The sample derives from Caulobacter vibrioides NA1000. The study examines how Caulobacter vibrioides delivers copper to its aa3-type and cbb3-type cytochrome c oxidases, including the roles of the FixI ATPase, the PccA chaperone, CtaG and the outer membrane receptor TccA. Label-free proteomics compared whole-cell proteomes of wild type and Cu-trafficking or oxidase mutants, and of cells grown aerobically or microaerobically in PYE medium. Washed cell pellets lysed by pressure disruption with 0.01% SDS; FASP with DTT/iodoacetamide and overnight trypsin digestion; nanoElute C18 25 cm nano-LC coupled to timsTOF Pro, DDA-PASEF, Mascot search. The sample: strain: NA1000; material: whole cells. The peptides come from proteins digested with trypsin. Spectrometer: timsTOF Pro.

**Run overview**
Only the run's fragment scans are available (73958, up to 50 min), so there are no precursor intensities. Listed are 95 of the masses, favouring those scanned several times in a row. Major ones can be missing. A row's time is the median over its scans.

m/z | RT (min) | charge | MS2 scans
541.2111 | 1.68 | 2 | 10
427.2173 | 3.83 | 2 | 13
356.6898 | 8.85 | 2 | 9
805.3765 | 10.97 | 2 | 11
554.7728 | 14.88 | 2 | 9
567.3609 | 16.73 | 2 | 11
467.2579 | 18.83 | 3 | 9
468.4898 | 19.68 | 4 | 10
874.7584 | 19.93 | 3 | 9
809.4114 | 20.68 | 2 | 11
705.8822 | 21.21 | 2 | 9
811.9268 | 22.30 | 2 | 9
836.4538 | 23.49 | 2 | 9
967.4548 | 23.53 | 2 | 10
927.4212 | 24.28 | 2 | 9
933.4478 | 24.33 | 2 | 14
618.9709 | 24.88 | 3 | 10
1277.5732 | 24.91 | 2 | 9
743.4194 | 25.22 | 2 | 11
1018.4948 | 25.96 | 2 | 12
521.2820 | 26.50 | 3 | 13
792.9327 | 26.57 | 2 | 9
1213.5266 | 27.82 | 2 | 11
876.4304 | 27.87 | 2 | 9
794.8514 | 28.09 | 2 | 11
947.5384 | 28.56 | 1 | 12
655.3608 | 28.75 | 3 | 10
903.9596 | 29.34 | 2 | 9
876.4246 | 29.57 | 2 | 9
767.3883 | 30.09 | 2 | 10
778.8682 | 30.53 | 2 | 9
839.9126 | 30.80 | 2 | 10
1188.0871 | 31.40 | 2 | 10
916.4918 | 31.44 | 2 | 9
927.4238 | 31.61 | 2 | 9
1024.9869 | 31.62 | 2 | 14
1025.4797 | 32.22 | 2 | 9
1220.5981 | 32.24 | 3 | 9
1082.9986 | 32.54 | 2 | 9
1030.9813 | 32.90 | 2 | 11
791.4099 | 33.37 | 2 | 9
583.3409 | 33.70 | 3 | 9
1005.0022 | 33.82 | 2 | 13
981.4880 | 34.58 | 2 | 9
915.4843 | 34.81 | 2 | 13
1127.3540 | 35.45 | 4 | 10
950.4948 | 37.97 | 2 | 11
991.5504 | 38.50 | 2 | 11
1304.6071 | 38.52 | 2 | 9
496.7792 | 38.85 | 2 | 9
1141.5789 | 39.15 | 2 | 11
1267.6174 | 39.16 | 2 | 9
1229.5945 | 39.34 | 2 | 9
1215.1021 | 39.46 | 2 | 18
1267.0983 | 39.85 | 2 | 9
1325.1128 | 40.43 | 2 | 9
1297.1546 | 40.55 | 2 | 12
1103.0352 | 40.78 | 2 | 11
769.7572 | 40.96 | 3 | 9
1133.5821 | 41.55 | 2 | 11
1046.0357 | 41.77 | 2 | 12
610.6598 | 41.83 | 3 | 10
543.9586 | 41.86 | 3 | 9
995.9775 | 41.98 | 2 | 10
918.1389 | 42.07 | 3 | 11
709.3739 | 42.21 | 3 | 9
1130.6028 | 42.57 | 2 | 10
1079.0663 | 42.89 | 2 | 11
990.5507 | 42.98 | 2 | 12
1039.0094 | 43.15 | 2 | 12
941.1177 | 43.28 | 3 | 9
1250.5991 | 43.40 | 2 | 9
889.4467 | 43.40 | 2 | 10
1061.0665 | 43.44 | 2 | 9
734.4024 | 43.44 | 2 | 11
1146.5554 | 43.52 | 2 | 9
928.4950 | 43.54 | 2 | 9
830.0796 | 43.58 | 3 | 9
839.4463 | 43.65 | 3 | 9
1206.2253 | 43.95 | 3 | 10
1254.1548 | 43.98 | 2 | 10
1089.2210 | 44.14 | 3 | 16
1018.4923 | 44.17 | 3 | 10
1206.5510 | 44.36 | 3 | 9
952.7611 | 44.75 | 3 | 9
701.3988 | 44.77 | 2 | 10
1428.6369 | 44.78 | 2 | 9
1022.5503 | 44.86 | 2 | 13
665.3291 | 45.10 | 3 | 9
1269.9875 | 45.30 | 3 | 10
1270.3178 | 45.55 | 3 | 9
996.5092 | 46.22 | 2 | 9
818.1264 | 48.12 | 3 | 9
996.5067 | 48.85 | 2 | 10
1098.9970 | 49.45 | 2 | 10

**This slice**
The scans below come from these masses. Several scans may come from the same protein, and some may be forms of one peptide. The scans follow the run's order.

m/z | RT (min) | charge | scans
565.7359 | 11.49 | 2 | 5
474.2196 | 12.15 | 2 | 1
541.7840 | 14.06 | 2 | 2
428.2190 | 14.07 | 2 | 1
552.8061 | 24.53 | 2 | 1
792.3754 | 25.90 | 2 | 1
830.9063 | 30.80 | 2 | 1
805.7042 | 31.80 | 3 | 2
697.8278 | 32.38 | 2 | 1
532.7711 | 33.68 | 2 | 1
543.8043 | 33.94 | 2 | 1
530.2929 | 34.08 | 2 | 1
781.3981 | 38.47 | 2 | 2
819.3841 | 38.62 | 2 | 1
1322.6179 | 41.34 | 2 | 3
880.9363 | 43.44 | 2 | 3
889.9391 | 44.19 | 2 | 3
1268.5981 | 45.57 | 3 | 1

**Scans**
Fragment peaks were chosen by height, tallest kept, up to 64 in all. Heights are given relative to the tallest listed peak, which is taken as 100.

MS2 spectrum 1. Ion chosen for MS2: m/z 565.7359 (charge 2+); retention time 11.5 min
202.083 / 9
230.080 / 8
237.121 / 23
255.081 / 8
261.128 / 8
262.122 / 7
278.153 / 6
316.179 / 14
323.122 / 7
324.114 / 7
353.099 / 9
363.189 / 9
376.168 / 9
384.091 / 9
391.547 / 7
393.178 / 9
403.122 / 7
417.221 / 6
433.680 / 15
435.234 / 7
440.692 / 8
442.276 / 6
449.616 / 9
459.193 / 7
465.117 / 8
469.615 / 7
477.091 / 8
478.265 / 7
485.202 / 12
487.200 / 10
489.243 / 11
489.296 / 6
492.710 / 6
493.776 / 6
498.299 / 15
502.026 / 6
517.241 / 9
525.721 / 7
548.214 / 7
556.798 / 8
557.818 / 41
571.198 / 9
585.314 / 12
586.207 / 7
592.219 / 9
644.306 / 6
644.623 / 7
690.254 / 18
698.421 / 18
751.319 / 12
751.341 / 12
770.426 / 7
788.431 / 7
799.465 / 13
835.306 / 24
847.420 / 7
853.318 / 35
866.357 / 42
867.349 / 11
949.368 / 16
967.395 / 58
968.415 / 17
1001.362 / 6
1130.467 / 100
Fragment assignments: 278.153: y2 +MK, 393.178: y3 +D, 751.319: y6 +DDK, 376.168: y6(2+), 866.357: y7 +D, 433.680: y7(2+), 967.395: y8 +T, 853.318: b7, 261.128: y2-NH3, 835.306: b7-H2O, 237.121: a2, 1130.467: precursor
First choice: YTDDDKDMK, probability 0.99
From: TonB-dependent receptor (CCNA_02048, A0A0H3C9P0)

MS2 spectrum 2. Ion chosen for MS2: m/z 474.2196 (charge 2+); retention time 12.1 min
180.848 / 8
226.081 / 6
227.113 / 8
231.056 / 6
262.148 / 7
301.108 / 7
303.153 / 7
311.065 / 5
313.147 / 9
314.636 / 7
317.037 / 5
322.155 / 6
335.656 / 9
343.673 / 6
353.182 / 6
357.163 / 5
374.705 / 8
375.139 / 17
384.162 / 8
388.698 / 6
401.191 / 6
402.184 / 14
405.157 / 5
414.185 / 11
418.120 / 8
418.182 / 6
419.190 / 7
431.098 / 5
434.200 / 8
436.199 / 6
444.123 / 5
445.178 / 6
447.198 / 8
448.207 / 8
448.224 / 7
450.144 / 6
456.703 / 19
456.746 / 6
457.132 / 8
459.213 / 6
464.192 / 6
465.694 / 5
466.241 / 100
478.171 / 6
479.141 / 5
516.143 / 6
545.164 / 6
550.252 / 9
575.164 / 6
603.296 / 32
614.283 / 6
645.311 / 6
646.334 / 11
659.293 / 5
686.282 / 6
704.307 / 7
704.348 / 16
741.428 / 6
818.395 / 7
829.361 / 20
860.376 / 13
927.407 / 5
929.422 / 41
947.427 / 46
Fragment assignments: 262.148: y2 +SR, 466.241: y4 +GF, 603.296: y5 +H, 704.348: y6 +T, 818.395: y7 +N, 686.282: b6, 448.224: y4-H2O, 343.673: y6-H2O(2+), 401.191: y7-NH3(2+), 226.081: b2-H2O, 464.192: b4-H2O, 947.427: precursor
First choice: ENTHGFSR, probability 0.99
From: TonB-dependent receptor (CCNA_02048, A0A0H3C9P0)

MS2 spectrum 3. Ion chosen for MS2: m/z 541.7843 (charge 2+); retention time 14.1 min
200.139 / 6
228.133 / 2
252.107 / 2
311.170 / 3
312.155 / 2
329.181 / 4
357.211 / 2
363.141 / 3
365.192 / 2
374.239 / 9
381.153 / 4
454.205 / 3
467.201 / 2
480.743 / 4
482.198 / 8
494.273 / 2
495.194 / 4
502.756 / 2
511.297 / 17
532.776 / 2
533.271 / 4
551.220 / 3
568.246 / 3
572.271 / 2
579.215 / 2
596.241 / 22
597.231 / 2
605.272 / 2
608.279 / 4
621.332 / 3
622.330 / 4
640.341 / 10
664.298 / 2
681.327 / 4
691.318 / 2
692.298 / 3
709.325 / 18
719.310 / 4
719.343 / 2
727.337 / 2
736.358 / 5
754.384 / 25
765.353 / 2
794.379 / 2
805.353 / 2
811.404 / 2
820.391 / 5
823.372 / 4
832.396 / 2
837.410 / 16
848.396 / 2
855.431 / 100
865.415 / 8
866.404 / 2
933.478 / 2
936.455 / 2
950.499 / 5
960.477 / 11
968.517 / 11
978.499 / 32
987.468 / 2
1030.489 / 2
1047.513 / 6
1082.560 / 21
Fragment assignments: 374.239: y3 +NIK, 511.297: y4 +H, 640.341: y5 +E, 754.384: y6 +N, 855.431: y7 +T, 968.517: y8 +I, 228.133: b2 +NI, 329.181: b3 +T, 572.271: b5 +NE, 709.325: b6 +H, 823.372: b7 +N, 936.455: b8 +I, 357.211: y3-NH3, 494.273: y4-NH3, 622.330: y5-H2O, 837.410: y7-H2O, 950.499: y8-H2O, 311.170: b3-H2O, 312.155: b3-NH3, 691.318: b6-H2O, 692.298: b6-NH3, 805.353: b7-H2O, 200.139: a2, 681.327: a6, 532.776: precursor-H2O(2+), 533.271: precursor-NH3(2+), 1082.560: precursor, 252.107: internal HN, 363.141: internal NEH-H2O, 365.192: internal HNI, 381.153: internal NEH, 482.198: internal TNEH, 495.194: internal NEHN
First choice: NITNEHNIK, probability 0.99
From: TonB-dependent receptor (CCNA_02048, A0A0H3C9P0)

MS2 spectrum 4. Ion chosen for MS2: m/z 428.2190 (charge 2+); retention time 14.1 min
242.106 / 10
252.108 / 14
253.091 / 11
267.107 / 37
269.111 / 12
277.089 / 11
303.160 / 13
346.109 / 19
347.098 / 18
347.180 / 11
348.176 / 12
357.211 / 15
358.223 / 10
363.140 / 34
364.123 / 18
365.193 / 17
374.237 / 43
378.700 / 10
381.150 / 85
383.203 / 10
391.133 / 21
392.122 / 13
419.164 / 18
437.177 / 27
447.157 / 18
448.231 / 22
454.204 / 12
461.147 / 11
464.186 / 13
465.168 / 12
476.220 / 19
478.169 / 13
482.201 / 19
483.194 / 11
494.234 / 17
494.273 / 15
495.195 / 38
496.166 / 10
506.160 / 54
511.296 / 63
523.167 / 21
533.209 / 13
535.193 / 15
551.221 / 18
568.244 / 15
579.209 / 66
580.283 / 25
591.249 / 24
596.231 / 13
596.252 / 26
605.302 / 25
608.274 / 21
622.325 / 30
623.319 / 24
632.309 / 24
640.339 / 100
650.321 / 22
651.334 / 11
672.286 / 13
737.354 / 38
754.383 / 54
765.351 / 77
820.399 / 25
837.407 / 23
Compared with scan 3, the neutral mass is about 227.13 Da lighter. Shared peaks include that scan's y3, y4, y5 and y6. Moved by the same mass: that scan's b6 to 482.201 (b4 here), b7 to 596.252 (b5 here).
Fragment assignments: 374.237: y3 +NIK, 511.296: y4 +H, 640.339: y5 +E, 754.383: y6 +N, 482.201: b4, 596.252: b5 +N, 357.211: y3-NH3, 494.273: y4-NH3, 622.325: y5-H2O, 623.319: y5-NH3, 737.354: y6-NH3, 464.186: b4-H2O, 465.168: b4-NH3, 579.209: b5-NH3, 454.204: a4, 568.244: a5, 363.140: internal NEH-H2O, 365.193: internal HNI, 381.150: internal NEH, 494.234: internal EHNI, 495.195: internal NEHN
First choice: TNEHNIK, probability 0.98
From: TonB-dependent receptor (CCNA_02048, A0A0H3C9P0)

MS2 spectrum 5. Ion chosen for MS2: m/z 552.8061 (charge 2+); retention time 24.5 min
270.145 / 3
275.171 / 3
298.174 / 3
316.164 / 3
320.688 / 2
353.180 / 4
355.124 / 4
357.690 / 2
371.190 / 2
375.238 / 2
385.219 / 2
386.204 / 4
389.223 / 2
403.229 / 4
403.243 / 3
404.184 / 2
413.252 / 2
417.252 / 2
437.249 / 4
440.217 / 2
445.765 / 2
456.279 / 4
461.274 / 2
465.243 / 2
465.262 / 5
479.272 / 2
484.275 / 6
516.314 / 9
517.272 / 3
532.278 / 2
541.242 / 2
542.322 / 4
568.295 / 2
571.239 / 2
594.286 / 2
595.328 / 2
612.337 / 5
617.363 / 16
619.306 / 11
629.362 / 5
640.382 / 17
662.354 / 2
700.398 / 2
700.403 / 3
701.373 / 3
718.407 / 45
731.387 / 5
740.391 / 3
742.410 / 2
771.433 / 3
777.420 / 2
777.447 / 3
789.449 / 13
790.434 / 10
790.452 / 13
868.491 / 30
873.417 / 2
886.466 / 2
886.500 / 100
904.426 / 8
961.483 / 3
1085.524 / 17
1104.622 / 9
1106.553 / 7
Fragment assignments: 275.171: y2 +QK, 403.229: y3 +Q, 516.314: y4 +L, 617.363: y5 +T, 718.407: y6 +T, 789.449: y7 +A, 886.500: y8 +P, 479.272: y9(2+) +A, 316.164: b3 +FAP, 385.219: y3-H2O, 386.204: y3-NH3, 700.398: y6-H2O, 701.373: y6-NH3, 771.433: y7-H2O, 868.491: y8-H2O, 270.145: internal PAT, 371.190: internal PATT, 484.275: internal PATTL, 612.337: internal PATTLQ, 790.452: y7 13C
First choice: FAPATTLQQK, probability 0.99
From: TonB-dependent receptor (CCNA_02048, A0A0H3C9P0)

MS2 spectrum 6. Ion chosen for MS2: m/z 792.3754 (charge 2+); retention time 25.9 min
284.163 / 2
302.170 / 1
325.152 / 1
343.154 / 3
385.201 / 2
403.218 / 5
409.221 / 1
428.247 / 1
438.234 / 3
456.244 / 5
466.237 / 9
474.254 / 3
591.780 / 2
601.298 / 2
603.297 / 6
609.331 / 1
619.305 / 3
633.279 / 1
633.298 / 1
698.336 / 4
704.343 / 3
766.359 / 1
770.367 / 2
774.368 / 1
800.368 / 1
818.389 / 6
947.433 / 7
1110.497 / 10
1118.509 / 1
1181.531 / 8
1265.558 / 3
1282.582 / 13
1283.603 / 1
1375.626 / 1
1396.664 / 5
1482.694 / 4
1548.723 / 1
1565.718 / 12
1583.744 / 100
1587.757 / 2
Compared with scan 2, the neutral mass is about 636.31 Da heavier. The peaks in common include that scan's y4, y5, y6 and y7.
Fragment assignments: 409.221: y3 +FSR, 466.237: y4 +G, 603.297: y5 +H, 704.343: y6 +T, 818.389: y7 +N, 947.433: y8 +E, 1110.497: y9 +Y, 1181.531: y10 +A, 1282.582: y11 +T, 698.336: y12(2+) +I, 1482.694: y13 +S, 302.170: b3 +TSI, 403.218: b4 +T, 474.254: b5 +A, 766.359: b7 +YE, 1118.509: b10 +NTH, 800.368: y7-H2O, 1265.558: y11-NH3, 633.279: y11-NH3(2+), 284.163: b3-H2O, 385.201: b4-H2O, 456.244: b5-H2O, 619.305: b6-H2O, 1583.744: precursor
First choice: TSITAYENTHGFSR, probability 0.99
From: TonB-dependent receptor (CCNA_02048, A0A0H3C9P0)

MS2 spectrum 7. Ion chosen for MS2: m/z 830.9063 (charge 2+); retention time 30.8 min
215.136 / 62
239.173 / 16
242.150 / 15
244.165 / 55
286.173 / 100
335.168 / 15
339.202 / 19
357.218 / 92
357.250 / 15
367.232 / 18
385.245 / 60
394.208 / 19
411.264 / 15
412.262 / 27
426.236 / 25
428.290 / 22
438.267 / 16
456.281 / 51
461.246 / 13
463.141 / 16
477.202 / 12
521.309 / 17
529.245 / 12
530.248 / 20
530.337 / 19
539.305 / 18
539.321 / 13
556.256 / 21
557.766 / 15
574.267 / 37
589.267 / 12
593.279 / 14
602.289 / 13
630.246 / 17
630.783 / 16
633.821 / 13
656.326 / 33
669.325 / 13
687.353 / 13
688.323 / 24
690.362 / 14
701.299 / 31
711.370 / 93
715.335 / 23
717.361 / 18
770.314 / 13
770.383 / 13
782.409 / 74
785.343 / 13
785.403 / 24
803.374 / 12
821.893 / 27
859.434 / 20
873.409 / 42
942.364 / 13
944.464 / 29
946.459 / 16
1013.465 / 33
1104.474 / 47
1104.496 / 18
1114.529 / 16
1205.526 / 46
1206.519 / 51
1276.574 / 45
Fragment assignments: 244.165: y2 +PK, 873.409: y8, 944.464: y9 +A, 1104.474: y10 +C(cam), 1205.526: y11 +T, 1276.574: y12 +A, 688.323: y13(2+) +V, 215.136: b2 +TL, 286.173: b3 +A, 385.245: b4 +V, 456.281: b5 +A, 717.361: b7 +TC(cam), 859.434: b9 +AA, 785.343: y7-NH3, 715.335: y14-NH3(2+), 367.232: b4-H2O, 438.267: b5-H2O, 539.321: b6-H2O, 770.383: b8-H2O, 357.250: a4, 428.290: a5, 821.893: precursor-H2O(2+), 242.150: internal AVA, 463.141: internal C(cam)AAC(cam), 1206.519: y11 13C
First choice: TLAVATC(cam)AAC(cam)T(-h2o)VTDPK, probability 0.35; or TLAVATC(cam)AAC(cam)TVT(-h2o)DPK, probability 0.35; or TLAVATC(cam)AAC(cam)TVTD(-h2o)PK, probability 0.15
From: TonB-dependent receptor (CCNA_02048, A0A0H3C9P0)

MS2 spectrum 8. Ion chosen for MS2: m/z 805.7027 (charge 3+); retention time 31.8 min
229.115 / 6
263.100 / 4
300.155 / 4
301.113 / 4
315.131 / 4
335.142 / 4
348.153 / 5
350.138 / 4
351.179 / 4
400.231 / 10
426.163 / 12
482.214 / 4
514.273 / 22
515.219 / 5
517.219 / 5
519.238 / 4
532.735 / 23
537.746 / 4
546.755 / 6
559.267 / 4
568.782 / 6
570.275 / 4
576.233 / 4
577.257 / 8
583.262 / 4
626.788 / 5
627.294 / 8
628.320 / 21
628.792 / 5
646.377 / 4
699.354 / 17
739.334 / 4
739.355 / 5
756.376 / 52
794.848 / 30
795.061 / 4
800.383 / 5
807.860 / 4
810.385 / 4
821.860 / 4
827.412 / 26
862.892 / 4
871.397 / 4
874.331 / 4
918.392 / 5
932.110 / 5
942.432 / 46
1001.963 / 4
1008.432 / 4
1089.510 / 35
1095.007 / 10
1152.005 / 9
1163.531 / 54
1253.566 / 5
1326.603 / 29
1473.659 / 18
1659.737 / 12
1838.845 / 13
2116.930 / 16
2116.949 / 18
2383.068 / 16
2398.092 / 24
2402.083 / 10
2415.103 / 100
Fragment assignments: 400.231: y3 +PQR, 514.273: y4 +N, 628.320: y5 +N, 699.354: y6 +A, 756.376: y7 +G, 827.412: y8 +A, 942.432: y9 +D, 1089.510: y10 +F, 626.788: y11(2+) +Y, 1838.845: y16, 229.115: b2 +LN(deam), 300.155: b3 +A, 577.257: b5 +NY, 482.214: b8(2+) +DRD, 532.735: b9(2+) +T, 1163.531: b10 +V, 1326.603: b11 +Y, 1473.659: b12 +F, 794.848: b13(2+) +D, 1659.737: b14 +A, 1008.432: b18(2+), 739.355: y7-NH3, 810.385: y8-NH3, 821.860: b14-NH3(2+), 2415.103: precursor, 301.113: internal N(deam)AN, 315.131: internal DAGA, 426.163: internal YFD
First choice: LN(deam)ANYDRDTVYFDAGANNPQR, probability 0.98
From: TonB-dependent receptor (CCNA_02048, A0A0H3C9P0)

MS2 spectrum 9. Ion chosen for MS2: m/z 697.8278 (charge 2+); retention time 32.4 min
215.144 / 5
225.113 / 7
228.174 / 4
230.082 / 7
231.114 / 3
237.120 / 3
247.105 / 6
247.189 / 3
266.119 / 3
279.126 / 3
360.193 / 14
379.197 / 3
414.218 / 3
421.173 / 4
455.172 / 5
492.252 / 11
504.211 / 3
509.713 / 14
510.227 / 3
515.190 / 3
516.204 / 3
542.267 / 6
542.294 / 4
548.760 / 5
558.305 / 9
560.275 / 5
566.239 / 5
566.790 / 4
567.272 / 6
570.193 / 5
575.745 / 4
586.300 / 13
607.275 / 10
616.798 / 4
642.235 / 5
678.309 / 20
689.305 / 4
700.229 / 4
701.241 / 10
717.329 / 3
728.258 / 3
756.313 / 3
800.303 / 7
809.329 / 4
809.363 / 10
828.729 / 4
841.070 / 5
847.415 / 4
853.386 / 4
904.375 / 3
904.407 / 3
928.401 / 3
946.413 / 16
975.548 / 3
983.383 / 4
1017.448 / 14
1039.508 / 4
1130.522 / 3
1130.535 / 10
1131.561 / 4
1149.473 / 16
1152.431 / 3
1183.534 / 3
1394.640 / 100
Fragment assignments: 492.252: y4, 607.275: y5 +D, 678.309: y6 +A, 809.363: y7 +M, 946.413: y8 +H, 1017.448: y9 +A, 1130.535: y10 +L, 586.300: b5, 509.713: b9(2+), 1149.473: b10 +M, 928.401: y8-H2O, 247.105: b2-H2O, 360.193: b3-H2O, 566.239: b10-H2O(2+), 237.120: a2, 558.305: a5, 689.305: precursor-NH3(2+), 1394.640: precursor, 455.172: internal HMAD
First choice: YTLAHMADDMVK, probability 0.99
From: Putative carbamate hydrolase RutD (rutD, B8H1Q3)

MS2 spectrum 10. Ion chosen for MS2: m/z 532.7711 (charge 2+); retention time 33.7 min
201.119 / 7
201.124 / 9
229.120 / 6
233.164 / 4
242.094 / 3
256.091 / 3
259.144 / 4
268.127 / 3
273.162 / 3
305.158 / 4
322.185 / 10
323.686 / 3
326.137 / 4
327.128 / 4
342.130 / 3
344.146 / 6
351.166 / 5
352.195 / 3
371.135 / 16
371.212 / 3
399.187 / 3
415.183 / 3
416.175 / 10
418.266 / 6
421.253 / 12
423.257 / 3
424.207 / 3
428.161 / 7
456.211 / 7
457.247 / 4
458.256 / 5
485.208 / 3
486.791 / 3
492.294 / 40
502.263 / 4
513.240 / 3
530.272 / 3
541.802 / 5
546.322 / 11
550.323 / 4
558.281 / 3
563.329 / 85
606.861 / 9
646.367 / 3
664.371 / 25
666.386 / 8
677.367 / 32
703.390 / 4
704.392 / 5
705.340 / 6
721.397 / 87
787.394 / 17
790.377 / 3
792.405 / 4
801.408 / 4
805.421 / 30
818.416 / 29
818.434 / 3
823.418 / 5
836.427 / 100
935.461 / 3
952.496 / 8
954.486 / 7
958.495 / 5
Fragment assignments: 322.185: y2 +FR, 421.253: y3 +V, 492.294: y4 +A, 563.329: y5 +A, 664.371: y6 +T, 721.397: y7 +G, 836.427: y8 +D, 229.120: b2 +DL, 344.146: b3 +D, 305.158: y2-NH3, 646.367: y6-H2O, 323.686: y6-H2O(2+), 703.390: y7-H2O, 352.195: y7-H2O(2+), 818.416: y8-H2O, 326.137: b3-H2O, 201.124: a2
First choice: DLDGTAAVFR, probability 0.99
From: TonB-dependent receptor (CCNA_02048, A0A0H3C9P0)

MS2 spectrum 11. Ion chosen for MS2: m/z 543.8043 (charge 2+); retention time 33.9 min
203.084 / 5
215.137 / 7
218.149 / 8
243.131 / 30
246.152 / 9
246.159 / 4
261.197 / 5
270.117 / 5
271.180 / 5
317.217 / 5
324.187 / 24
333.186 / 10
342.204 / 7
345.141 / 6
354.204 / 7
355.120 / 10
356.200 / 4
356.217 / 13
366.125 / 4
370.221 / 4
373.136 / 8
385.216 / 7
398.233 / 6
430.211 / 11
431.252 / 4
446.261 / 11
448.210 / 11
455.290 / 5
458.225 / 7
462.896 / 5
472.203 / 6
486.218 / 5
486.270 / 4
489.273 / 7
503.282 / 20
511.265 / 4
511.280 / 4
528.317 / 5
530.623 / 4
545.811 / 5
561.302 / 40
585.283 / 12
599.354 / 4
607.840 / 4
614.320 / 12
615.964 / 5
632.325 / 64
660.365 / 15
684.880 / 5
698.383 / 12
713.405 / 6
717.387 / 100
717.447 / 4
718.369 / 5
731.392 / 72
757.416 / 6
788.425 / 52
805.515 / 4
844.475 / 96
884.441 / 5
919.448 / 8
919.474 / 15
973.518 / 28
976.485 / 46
Fragment assignments: 446.261: y4, 503.282: y5 +G, 632.325: y6 +E, 731.392: y7 +V, 844.475: y8 +L, 973.518: y9 +E, 243.131: b2 +LE, 356.217: b3 +L, 455.290: b4 +V, 614.320: y6-H2O, 215.137: a2, 342.204: internal ELV, 373.136: internal EGDA
First choice: LELVEGDALK, probability 0.99
From: Ribosomal RNA small subunit methyltransferase A (rsmA, Q9A7N5)

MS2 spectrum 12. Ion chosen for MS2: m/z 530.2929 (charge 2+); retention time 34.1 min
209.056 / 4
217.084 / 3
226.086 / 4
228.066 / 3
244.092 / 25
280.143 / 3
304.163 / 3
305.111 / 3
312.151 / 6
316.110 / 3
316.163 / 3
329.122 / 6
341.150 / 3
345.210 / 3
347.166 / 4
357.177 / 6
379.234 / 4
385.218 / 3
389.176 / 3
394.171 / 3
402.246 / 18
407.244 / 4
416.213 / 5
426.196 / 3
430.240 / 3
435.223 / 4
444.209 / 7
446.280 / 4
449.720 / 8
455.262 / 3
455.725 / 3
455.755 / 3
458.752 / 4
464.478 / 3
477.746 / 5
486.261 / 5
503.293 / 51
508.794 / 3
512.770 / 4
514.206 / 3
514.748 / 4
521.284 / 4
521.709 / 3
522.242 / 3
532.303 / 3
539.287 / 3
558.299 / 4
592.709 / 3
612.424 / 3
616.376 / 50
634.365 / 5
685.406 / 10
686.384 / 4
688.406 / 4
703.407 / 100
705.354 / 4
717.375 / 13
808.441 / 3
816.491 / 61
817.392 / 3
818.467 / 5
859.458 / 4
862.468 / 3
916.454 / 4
Fragment assignments: 402.246: y4, 503.293: y5 +T, 616.376: y6 +L, 703.407: y7 +S, 816.491: y8 +L, 244.092: b2 +DQ, 357.177: b3 +L, 444.209: b4 +S, 385.218: y4-NH3, 486.261: y5-NH3, 686.384: y7-NH3, 426.196: b4-H2O, 539.287: b5-H2O, 416.213: a4, 521.284: precursor-H2O(2+)
First choice: DQLSLTGGLR, probability 0.99
From: TonB-dependent receptor (CCNA_02048, A0A0H3C9P0)

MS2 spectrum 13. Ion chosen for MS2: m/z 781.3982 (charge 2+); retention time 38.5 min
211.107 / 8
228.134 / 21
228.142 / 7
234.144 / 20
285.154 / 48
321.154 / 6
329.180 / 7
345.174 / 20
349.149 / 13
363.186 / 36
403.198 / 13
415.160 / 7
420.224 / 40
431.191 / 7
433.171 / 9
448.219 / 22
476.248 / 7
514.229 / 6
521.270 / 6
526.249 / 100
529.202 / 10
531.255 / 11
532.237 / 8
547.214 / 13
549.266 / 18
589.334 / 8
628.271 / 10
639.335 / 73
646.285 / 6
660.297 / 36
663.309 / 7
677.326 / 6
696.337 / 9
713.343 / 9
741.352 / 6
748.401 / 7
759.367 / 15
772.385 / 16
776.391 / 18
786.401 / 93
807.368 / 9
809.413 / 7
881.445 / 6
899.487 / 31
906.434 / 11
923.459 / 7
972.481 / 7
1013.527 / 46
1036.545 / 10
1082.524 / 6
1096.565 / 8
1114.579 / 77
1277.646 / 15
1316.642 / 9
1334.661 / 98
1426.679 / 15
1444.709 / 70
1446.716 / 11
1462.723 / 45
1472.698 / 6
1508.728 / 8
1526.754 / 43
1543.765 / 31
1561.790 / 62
Fragment assignments: 234.144: y2 +SK, 363.186: y3 +E, 526.249: y4 +Y, 639.335: y5 +L, 786.401: y6 +F, 899.487: y7 +L, 1013.527: y8 +N, 1114.579: y9 +T, 1277.646: y10 +Y, 1334.661: y11 +G, 1462.723: y12 +Q, 228.134: b2 +VQ, 285.154: b3 +G, 448.219: b4 +Y, 549.266: b5 +T, 663.309: b6 +N, 776.391: b7 +L, 923.459: b8 +F, 1036.545: b9 +L, 345.174: y3-H2O, 1096.565: y9-H2O, 1316.642: y11-H2O, 1444.709: y12-H2O, 211.107: b2-NH3, 431.191: b4-NH3, 531.255: b5-H2O, 532.237: b5-NH3, 646.285: b6-NH3, 759.367: b7-NH3, 906.434: b8-NH3, 420.224: a4, 521.270: a5, 748.401: a7, 772.385: precursor-H2O(2+), 1561.790: precursor, 329.180: internal TNL, 349.149: internal QGY, 476.248: internal TNLF
First choice: VQGYTNLFLYESK, probability 0.99
From: TonB-dependent receptor (CCNA_02048, A0A0H3C9P0)

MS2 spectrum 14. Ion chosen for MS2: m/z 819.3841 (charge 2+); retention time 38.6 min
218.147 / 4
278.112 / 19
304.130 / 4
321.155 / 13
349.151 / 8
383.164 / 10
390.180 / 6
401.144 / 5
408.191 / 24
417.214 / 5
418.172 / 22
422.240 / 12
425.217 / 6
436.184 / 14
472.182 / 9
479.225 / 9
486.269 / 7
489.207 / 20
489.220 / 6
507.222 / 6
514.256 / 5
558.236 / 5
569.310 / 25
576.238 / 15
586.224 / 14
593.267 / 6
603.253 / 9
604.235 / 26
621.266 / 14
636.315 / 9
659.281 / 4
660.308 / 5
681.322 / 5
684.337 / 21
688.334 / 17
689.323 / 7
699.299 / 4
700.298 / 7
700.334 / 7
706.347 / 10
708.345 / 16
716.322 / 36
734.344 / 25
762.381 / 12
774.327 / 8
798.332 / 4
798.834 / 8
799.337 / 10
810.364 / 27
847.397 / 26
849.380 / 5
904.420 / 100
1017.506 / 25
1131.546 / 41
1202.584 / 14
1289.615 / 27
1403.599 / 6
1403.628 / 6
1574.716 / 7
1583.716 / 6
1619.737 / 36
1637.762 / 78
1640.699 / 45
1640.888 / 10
Fragment assignments: 218.147: y2 +AK, 422.240: y4 +GF, 569.310: y5 +F, 684.337: y6 +D, 847.397: y7 +Y, 904.420: y8 +G, 1017.506: y9 +I, 1131.546: y10 +N, 1202.584: y11 +A, 1289.615: y12 +S, 278.112: b3 +GYG, 349.151: b4 +A, 436.184: b5 +S, 507.222: b6 +A, 621.266: b7 +N, 734.344: b8 +I, 636.315: y12-H2O(2+), 700.334: y14-H2O(2+), 418.172: b5-H2O, 489.207: b6-H2O, 603.253: b7-H2O, 604.235: b7-NH3, 1403.599: b14-NH3, 321.155: a4, 408.191: a5, 479.225: a6, 593.267: a7, 706.347: a8, 1637.762: precursor
First choice: GYGASANIGYDFGFAK, probability 0.99
From: TonB-dependent receptor (CCNA_02048, A0A0H3C9P0)

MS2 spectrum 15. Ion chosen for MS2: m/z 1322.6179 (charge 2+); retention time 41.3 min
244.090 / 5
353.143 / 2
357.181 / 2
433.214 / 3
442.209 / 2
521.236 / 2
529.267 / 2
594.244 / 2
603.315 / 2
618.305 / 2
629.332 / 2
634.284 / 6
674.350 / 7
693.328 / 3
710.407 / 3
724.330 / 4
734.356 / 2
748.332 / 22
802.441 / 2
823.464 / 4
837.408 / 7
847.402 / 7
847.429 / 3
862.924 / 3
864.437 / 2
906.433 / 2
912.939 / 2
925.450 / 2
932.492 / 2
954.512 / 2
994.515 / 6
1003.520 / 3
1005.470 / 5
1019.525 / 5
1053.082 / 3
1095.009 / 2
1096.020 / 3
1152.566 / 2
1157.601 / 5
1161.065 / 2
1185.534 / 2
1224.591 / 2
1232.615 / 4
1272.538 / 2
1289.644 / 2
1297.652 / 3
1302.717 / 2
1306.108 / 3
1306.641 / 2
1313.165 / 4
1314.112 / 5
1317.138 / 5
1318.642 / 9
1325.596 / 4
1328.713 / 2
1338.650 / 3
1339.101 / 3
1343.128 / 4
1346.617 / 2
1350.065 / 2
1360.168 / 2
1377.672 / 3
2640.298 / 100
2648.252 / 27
Fragment assignments: 634.284: y6, 748.332: y8 +GG, 847.402: y9 +V, 1005.470: y11 +SA, 1377.672: y14 +PQF, 1095.009: y21(2+), 357.181: b4, 603.315: b6 +VF, 674.350: b7 +A, 837.408: b8 +Y, 1152.566: b11 +SID, 906.433: b9-H2O, 1019.525: b10-H2O, 1346.617: b13-H2O, 1314.112: precursor-NH3(2+)
First choice: LN(deam)GAVFAYSIDDPQFSAVGGGSNSNR, probability 0.85
From: TonB-dependent receptor (CCNA_02048, A0A0H3C9P0)

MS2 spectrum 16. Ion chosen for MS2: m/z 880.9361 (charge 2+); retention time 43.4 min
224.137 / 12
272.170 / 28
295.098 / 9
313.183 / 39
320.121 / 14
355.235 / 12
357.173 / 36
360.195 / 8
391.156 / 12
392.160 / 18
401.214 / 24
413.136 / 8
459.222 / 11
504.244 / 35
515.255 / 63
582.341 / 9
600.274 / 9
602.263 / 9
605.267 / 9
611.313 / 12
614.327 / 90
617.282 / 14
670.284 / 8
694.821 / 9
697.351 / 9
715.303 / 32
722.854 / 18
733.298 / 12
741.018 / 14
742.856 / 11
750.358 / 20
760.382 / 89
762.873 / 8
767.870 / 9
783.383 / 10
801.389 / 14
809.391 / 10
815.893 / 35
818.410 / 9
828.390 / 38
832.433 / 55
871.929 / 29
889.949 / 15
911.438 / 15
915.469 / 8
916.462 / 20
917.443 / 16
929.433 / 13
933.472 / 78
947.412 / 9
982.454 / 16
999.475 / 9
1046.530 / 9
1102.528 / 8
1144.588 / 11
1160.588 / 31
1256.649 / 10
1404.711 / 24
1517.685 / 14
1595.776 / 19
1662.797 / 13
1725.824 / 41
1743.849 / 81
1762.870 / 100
Fragment assignments: 272.170: y2 +PR, 401.214: y3 +E, 515.255: y4 +N, 614.327: y5 +V, 832.433: y7 +AF, 933.472: y8 +T, 1160.588: y10 +NL, 1404.711: y12 +FN(-nh3), 357.173: b4, 504.244: b5 +F, 715.303: b7 +N(-nh3)N, 828.390: b8 +L, 929.433: b9 +T, 915.469: y8-H2O, 916.462: y8-NH3, 224.137: b3-H2O, 911.438: b9-H2O, 982.454: b10-H2O, 871.929: precursor-H2O(2+)
First choice: GAIDFN(-nh3)NLTAFVNEPR, probability 0.65; or GAIDFNN(-nh3)LTAFVNEPR, probability 0.10
From: TonB-dependent receptor (CCNA_02048, A0A0H3C9P0), if the peptide is right

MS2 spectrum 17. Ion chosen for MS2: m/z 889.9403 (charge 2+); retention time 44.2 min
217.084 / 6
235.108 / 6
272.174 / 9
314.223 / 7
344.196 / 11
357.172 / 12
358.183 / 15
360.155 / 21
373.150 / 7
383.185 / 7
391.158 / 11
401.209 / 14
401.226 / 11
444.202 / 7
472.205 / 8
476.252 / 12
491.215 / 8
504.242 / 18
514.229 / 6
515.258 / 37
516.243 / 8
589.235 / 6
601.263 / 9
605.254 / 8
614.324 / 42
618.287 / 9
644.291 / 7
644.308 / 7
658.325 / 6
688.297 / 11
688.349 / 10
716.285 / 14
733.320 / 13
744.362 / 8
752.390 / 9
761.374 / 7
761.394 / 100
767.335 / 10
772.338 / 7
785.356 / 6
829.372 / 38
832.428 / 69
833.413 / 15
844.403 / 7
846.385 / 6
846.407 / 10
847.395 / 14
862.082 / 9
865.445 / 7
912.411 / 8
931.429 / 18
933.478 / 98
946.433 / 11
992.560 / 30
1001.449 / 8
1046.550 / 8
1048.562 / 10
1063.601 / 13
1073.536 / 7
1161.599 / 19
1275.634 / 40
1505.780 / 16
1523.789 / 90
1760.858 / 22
Fragment assignments: 272.174: y2 +PR, 401.209: y3 +E, 515.258: y4 +N, 614.324: y5 +V, 761.394: y6 +F, 832.428: y7 +A, 933.478: y8 +T, 1046.550: y9 +L, 1161.599: y10 +N(deam), 1275.634: y11 +N, 357.172: b4, 504.242: b5 +F, 618.287: b6 +N, 733.320: b7 +N(deam), 846.407: b8 +L, 744.362: y6-NH3, 601.263: b6-NH3, 716.285: b7-NH3, 829.372: b8-NH3, 1001.449: b10-NH3, 476.252: a5
First choice: GAIDFNN(deam)LTAFVNEPR, probability 0.99
From: TonB-dependent receptor (CCNA_02048, A0A0H3C9P0)

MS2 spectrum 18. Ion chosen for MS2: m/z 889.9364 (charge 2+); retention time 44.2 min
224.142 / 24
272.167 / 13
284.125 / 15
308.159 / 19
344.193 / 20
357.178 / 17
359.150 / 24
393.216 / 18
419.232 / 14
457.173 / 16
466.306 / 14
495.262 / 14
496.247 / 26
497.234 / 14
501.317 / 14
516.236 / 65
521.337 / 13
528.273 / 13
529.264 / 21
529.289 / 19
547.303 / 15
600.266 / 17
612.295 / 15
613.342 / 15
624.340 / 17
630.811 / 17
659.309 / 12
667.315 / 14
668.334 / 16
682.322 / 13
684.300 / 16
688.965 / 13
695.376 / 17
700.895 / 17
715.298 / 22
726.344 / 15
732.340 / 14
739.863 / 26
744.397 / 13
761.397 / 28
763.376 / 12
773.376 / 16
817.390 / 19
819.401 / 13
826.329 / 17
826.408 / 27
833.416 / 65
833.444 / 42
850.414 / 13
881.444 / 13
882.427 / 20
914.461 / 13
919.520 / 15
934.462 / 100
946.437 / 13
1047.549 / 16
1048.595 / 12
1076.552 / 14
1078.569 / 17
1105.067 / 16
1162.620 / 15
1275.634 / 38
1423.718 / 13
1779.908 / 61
The same precursor as scan 17 and at about the same time. A modification may sit on another residue here, which would move the fragments between the two sites. The peaks in common include scan 17's b4, y2 and y11.
Fragment assignments: 272.167: y2 +PR, 516.236: y4 +N(deam)E, 833.416: y7 +AFV, 934.462: y8 +T, 1047.549: y9 +L, 1275.634: y11 +NN, 357.178: b4, 732.340: b7 +FNN, 817.390: y14-NH3(2+), 224.142: b3-H2O, 715.298: b7-NH3, 419.232: internal TAFV
First choice: GAIDFNNLTAFVN(deam)EPR, probability 0.80
From: TonB-dependent receptor (CCNA_02048, A0A0H3C9P0), if the peptide is right

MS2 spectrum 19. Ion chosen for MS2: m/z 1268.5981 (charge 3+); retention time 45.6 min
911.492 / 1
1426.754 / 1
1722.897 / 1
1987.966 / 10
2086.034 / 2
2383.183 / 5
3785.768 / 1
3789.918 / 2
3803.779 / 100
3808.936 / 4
Fragment assignments: 3803.779: precursor
First choice: GDIDGGNPTGPGFIPFQSDTQDGIKDLDQWTQEVR, probability 0.60
From: TonB-dependent receptor (CCNA_02048, A0A0H3C9P0), if the peptide is right

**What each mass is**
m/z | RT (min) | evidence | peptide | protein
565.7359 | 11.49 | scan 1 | YTDDDKDMK | TonB-dependent receptor (A0A0H3C9P0)
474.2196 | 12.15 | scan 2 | ENTHGFSR | TonB-dependent receptor (A0A0H3C9P0)
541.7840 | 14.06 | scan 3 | NITNEHNIK | TonB-dependent receptor (A0A0H3C9P0)
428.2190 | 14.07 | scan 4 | TNEHNIK | TonB-dependent receptor (A0A0H3C9P0)
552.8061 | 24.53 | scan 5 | FAPATTLQQK | TonB-dependent receptor (A0A0H3C9P0)
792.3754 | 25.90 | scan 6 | TSITAYENTHGFSR | TonB-dependent receptor (A0A0H3C9P0)
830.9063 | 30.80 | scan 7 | TLAVATC(cam)AAC(cam)T(-h2o)VTDPK (site uncertain) | TonB-dependent receptor (A0A0H3C9P0)
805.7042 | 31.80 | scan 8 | LN(deam)ANYDRDTVYFDAGANNPQR | TonB-dependent receptor (A0A0H3C9P0)
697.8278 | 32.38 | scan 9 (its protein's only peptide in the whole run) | YTLAHMADDMVK | rutD (rests on one peptide)
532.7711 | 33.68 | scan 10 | DLDGTAAVFR | TonB-dependent receptor (A0A0H3C9P0)
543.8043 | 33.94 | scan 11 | LELVEGDALK | rsmA
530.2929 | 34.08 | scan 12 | DQLSLTGGLR | TonB-dependent receptor (A0A0H3C9P0)
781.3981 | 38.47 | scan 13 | VQGYTNLFLYESK | TonB-dependent receptor (A0A0H3C9P0)
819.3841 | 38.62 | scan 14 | GYGASANIGYDFGFAK | TonB-dependent receptor (A0A0H3C9P0)
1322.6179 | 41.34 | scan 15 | LN(deam)GAVFAYSIDDPQFSAVGGGSNSNR | TonB-dependent receptor (A0A0H3C9P0)
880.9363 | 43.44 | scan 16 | GAIDFN(-nh3)NLTAFVNEPR (uncertain) | TonB-dependent receptor (A0A0H3C9P0), if the peptide is right
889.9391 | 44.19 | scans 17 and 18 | GAIDFNN(deam)LTAFVNEPR | TonB-dependent receptor (A0A0H3C9P0)
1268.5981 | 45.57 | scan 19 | GDIDGGNPTGPGFIPFQSDTQDGIKDLDQWTQEVR (uncertain) | TonB-dependent receptor (A0A0H3C9P0), if the peptide is right

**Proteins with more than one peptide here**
- Scans 1, 2, 3, 4, 5, 6, 7, 8, 10, 12, 13, 14, 15 and 17: 14 peptides of TonB-dependent receptor (CCNA_02048, A0A0H3C9P0). These scans cover residues 259-268, 279-299, 302-317, 319-332, 397-406, 422-440, 524-549, 590-605, 649-661 and 692-716 of its 726 residues. Scans 16, 18 and 19 may belong here too.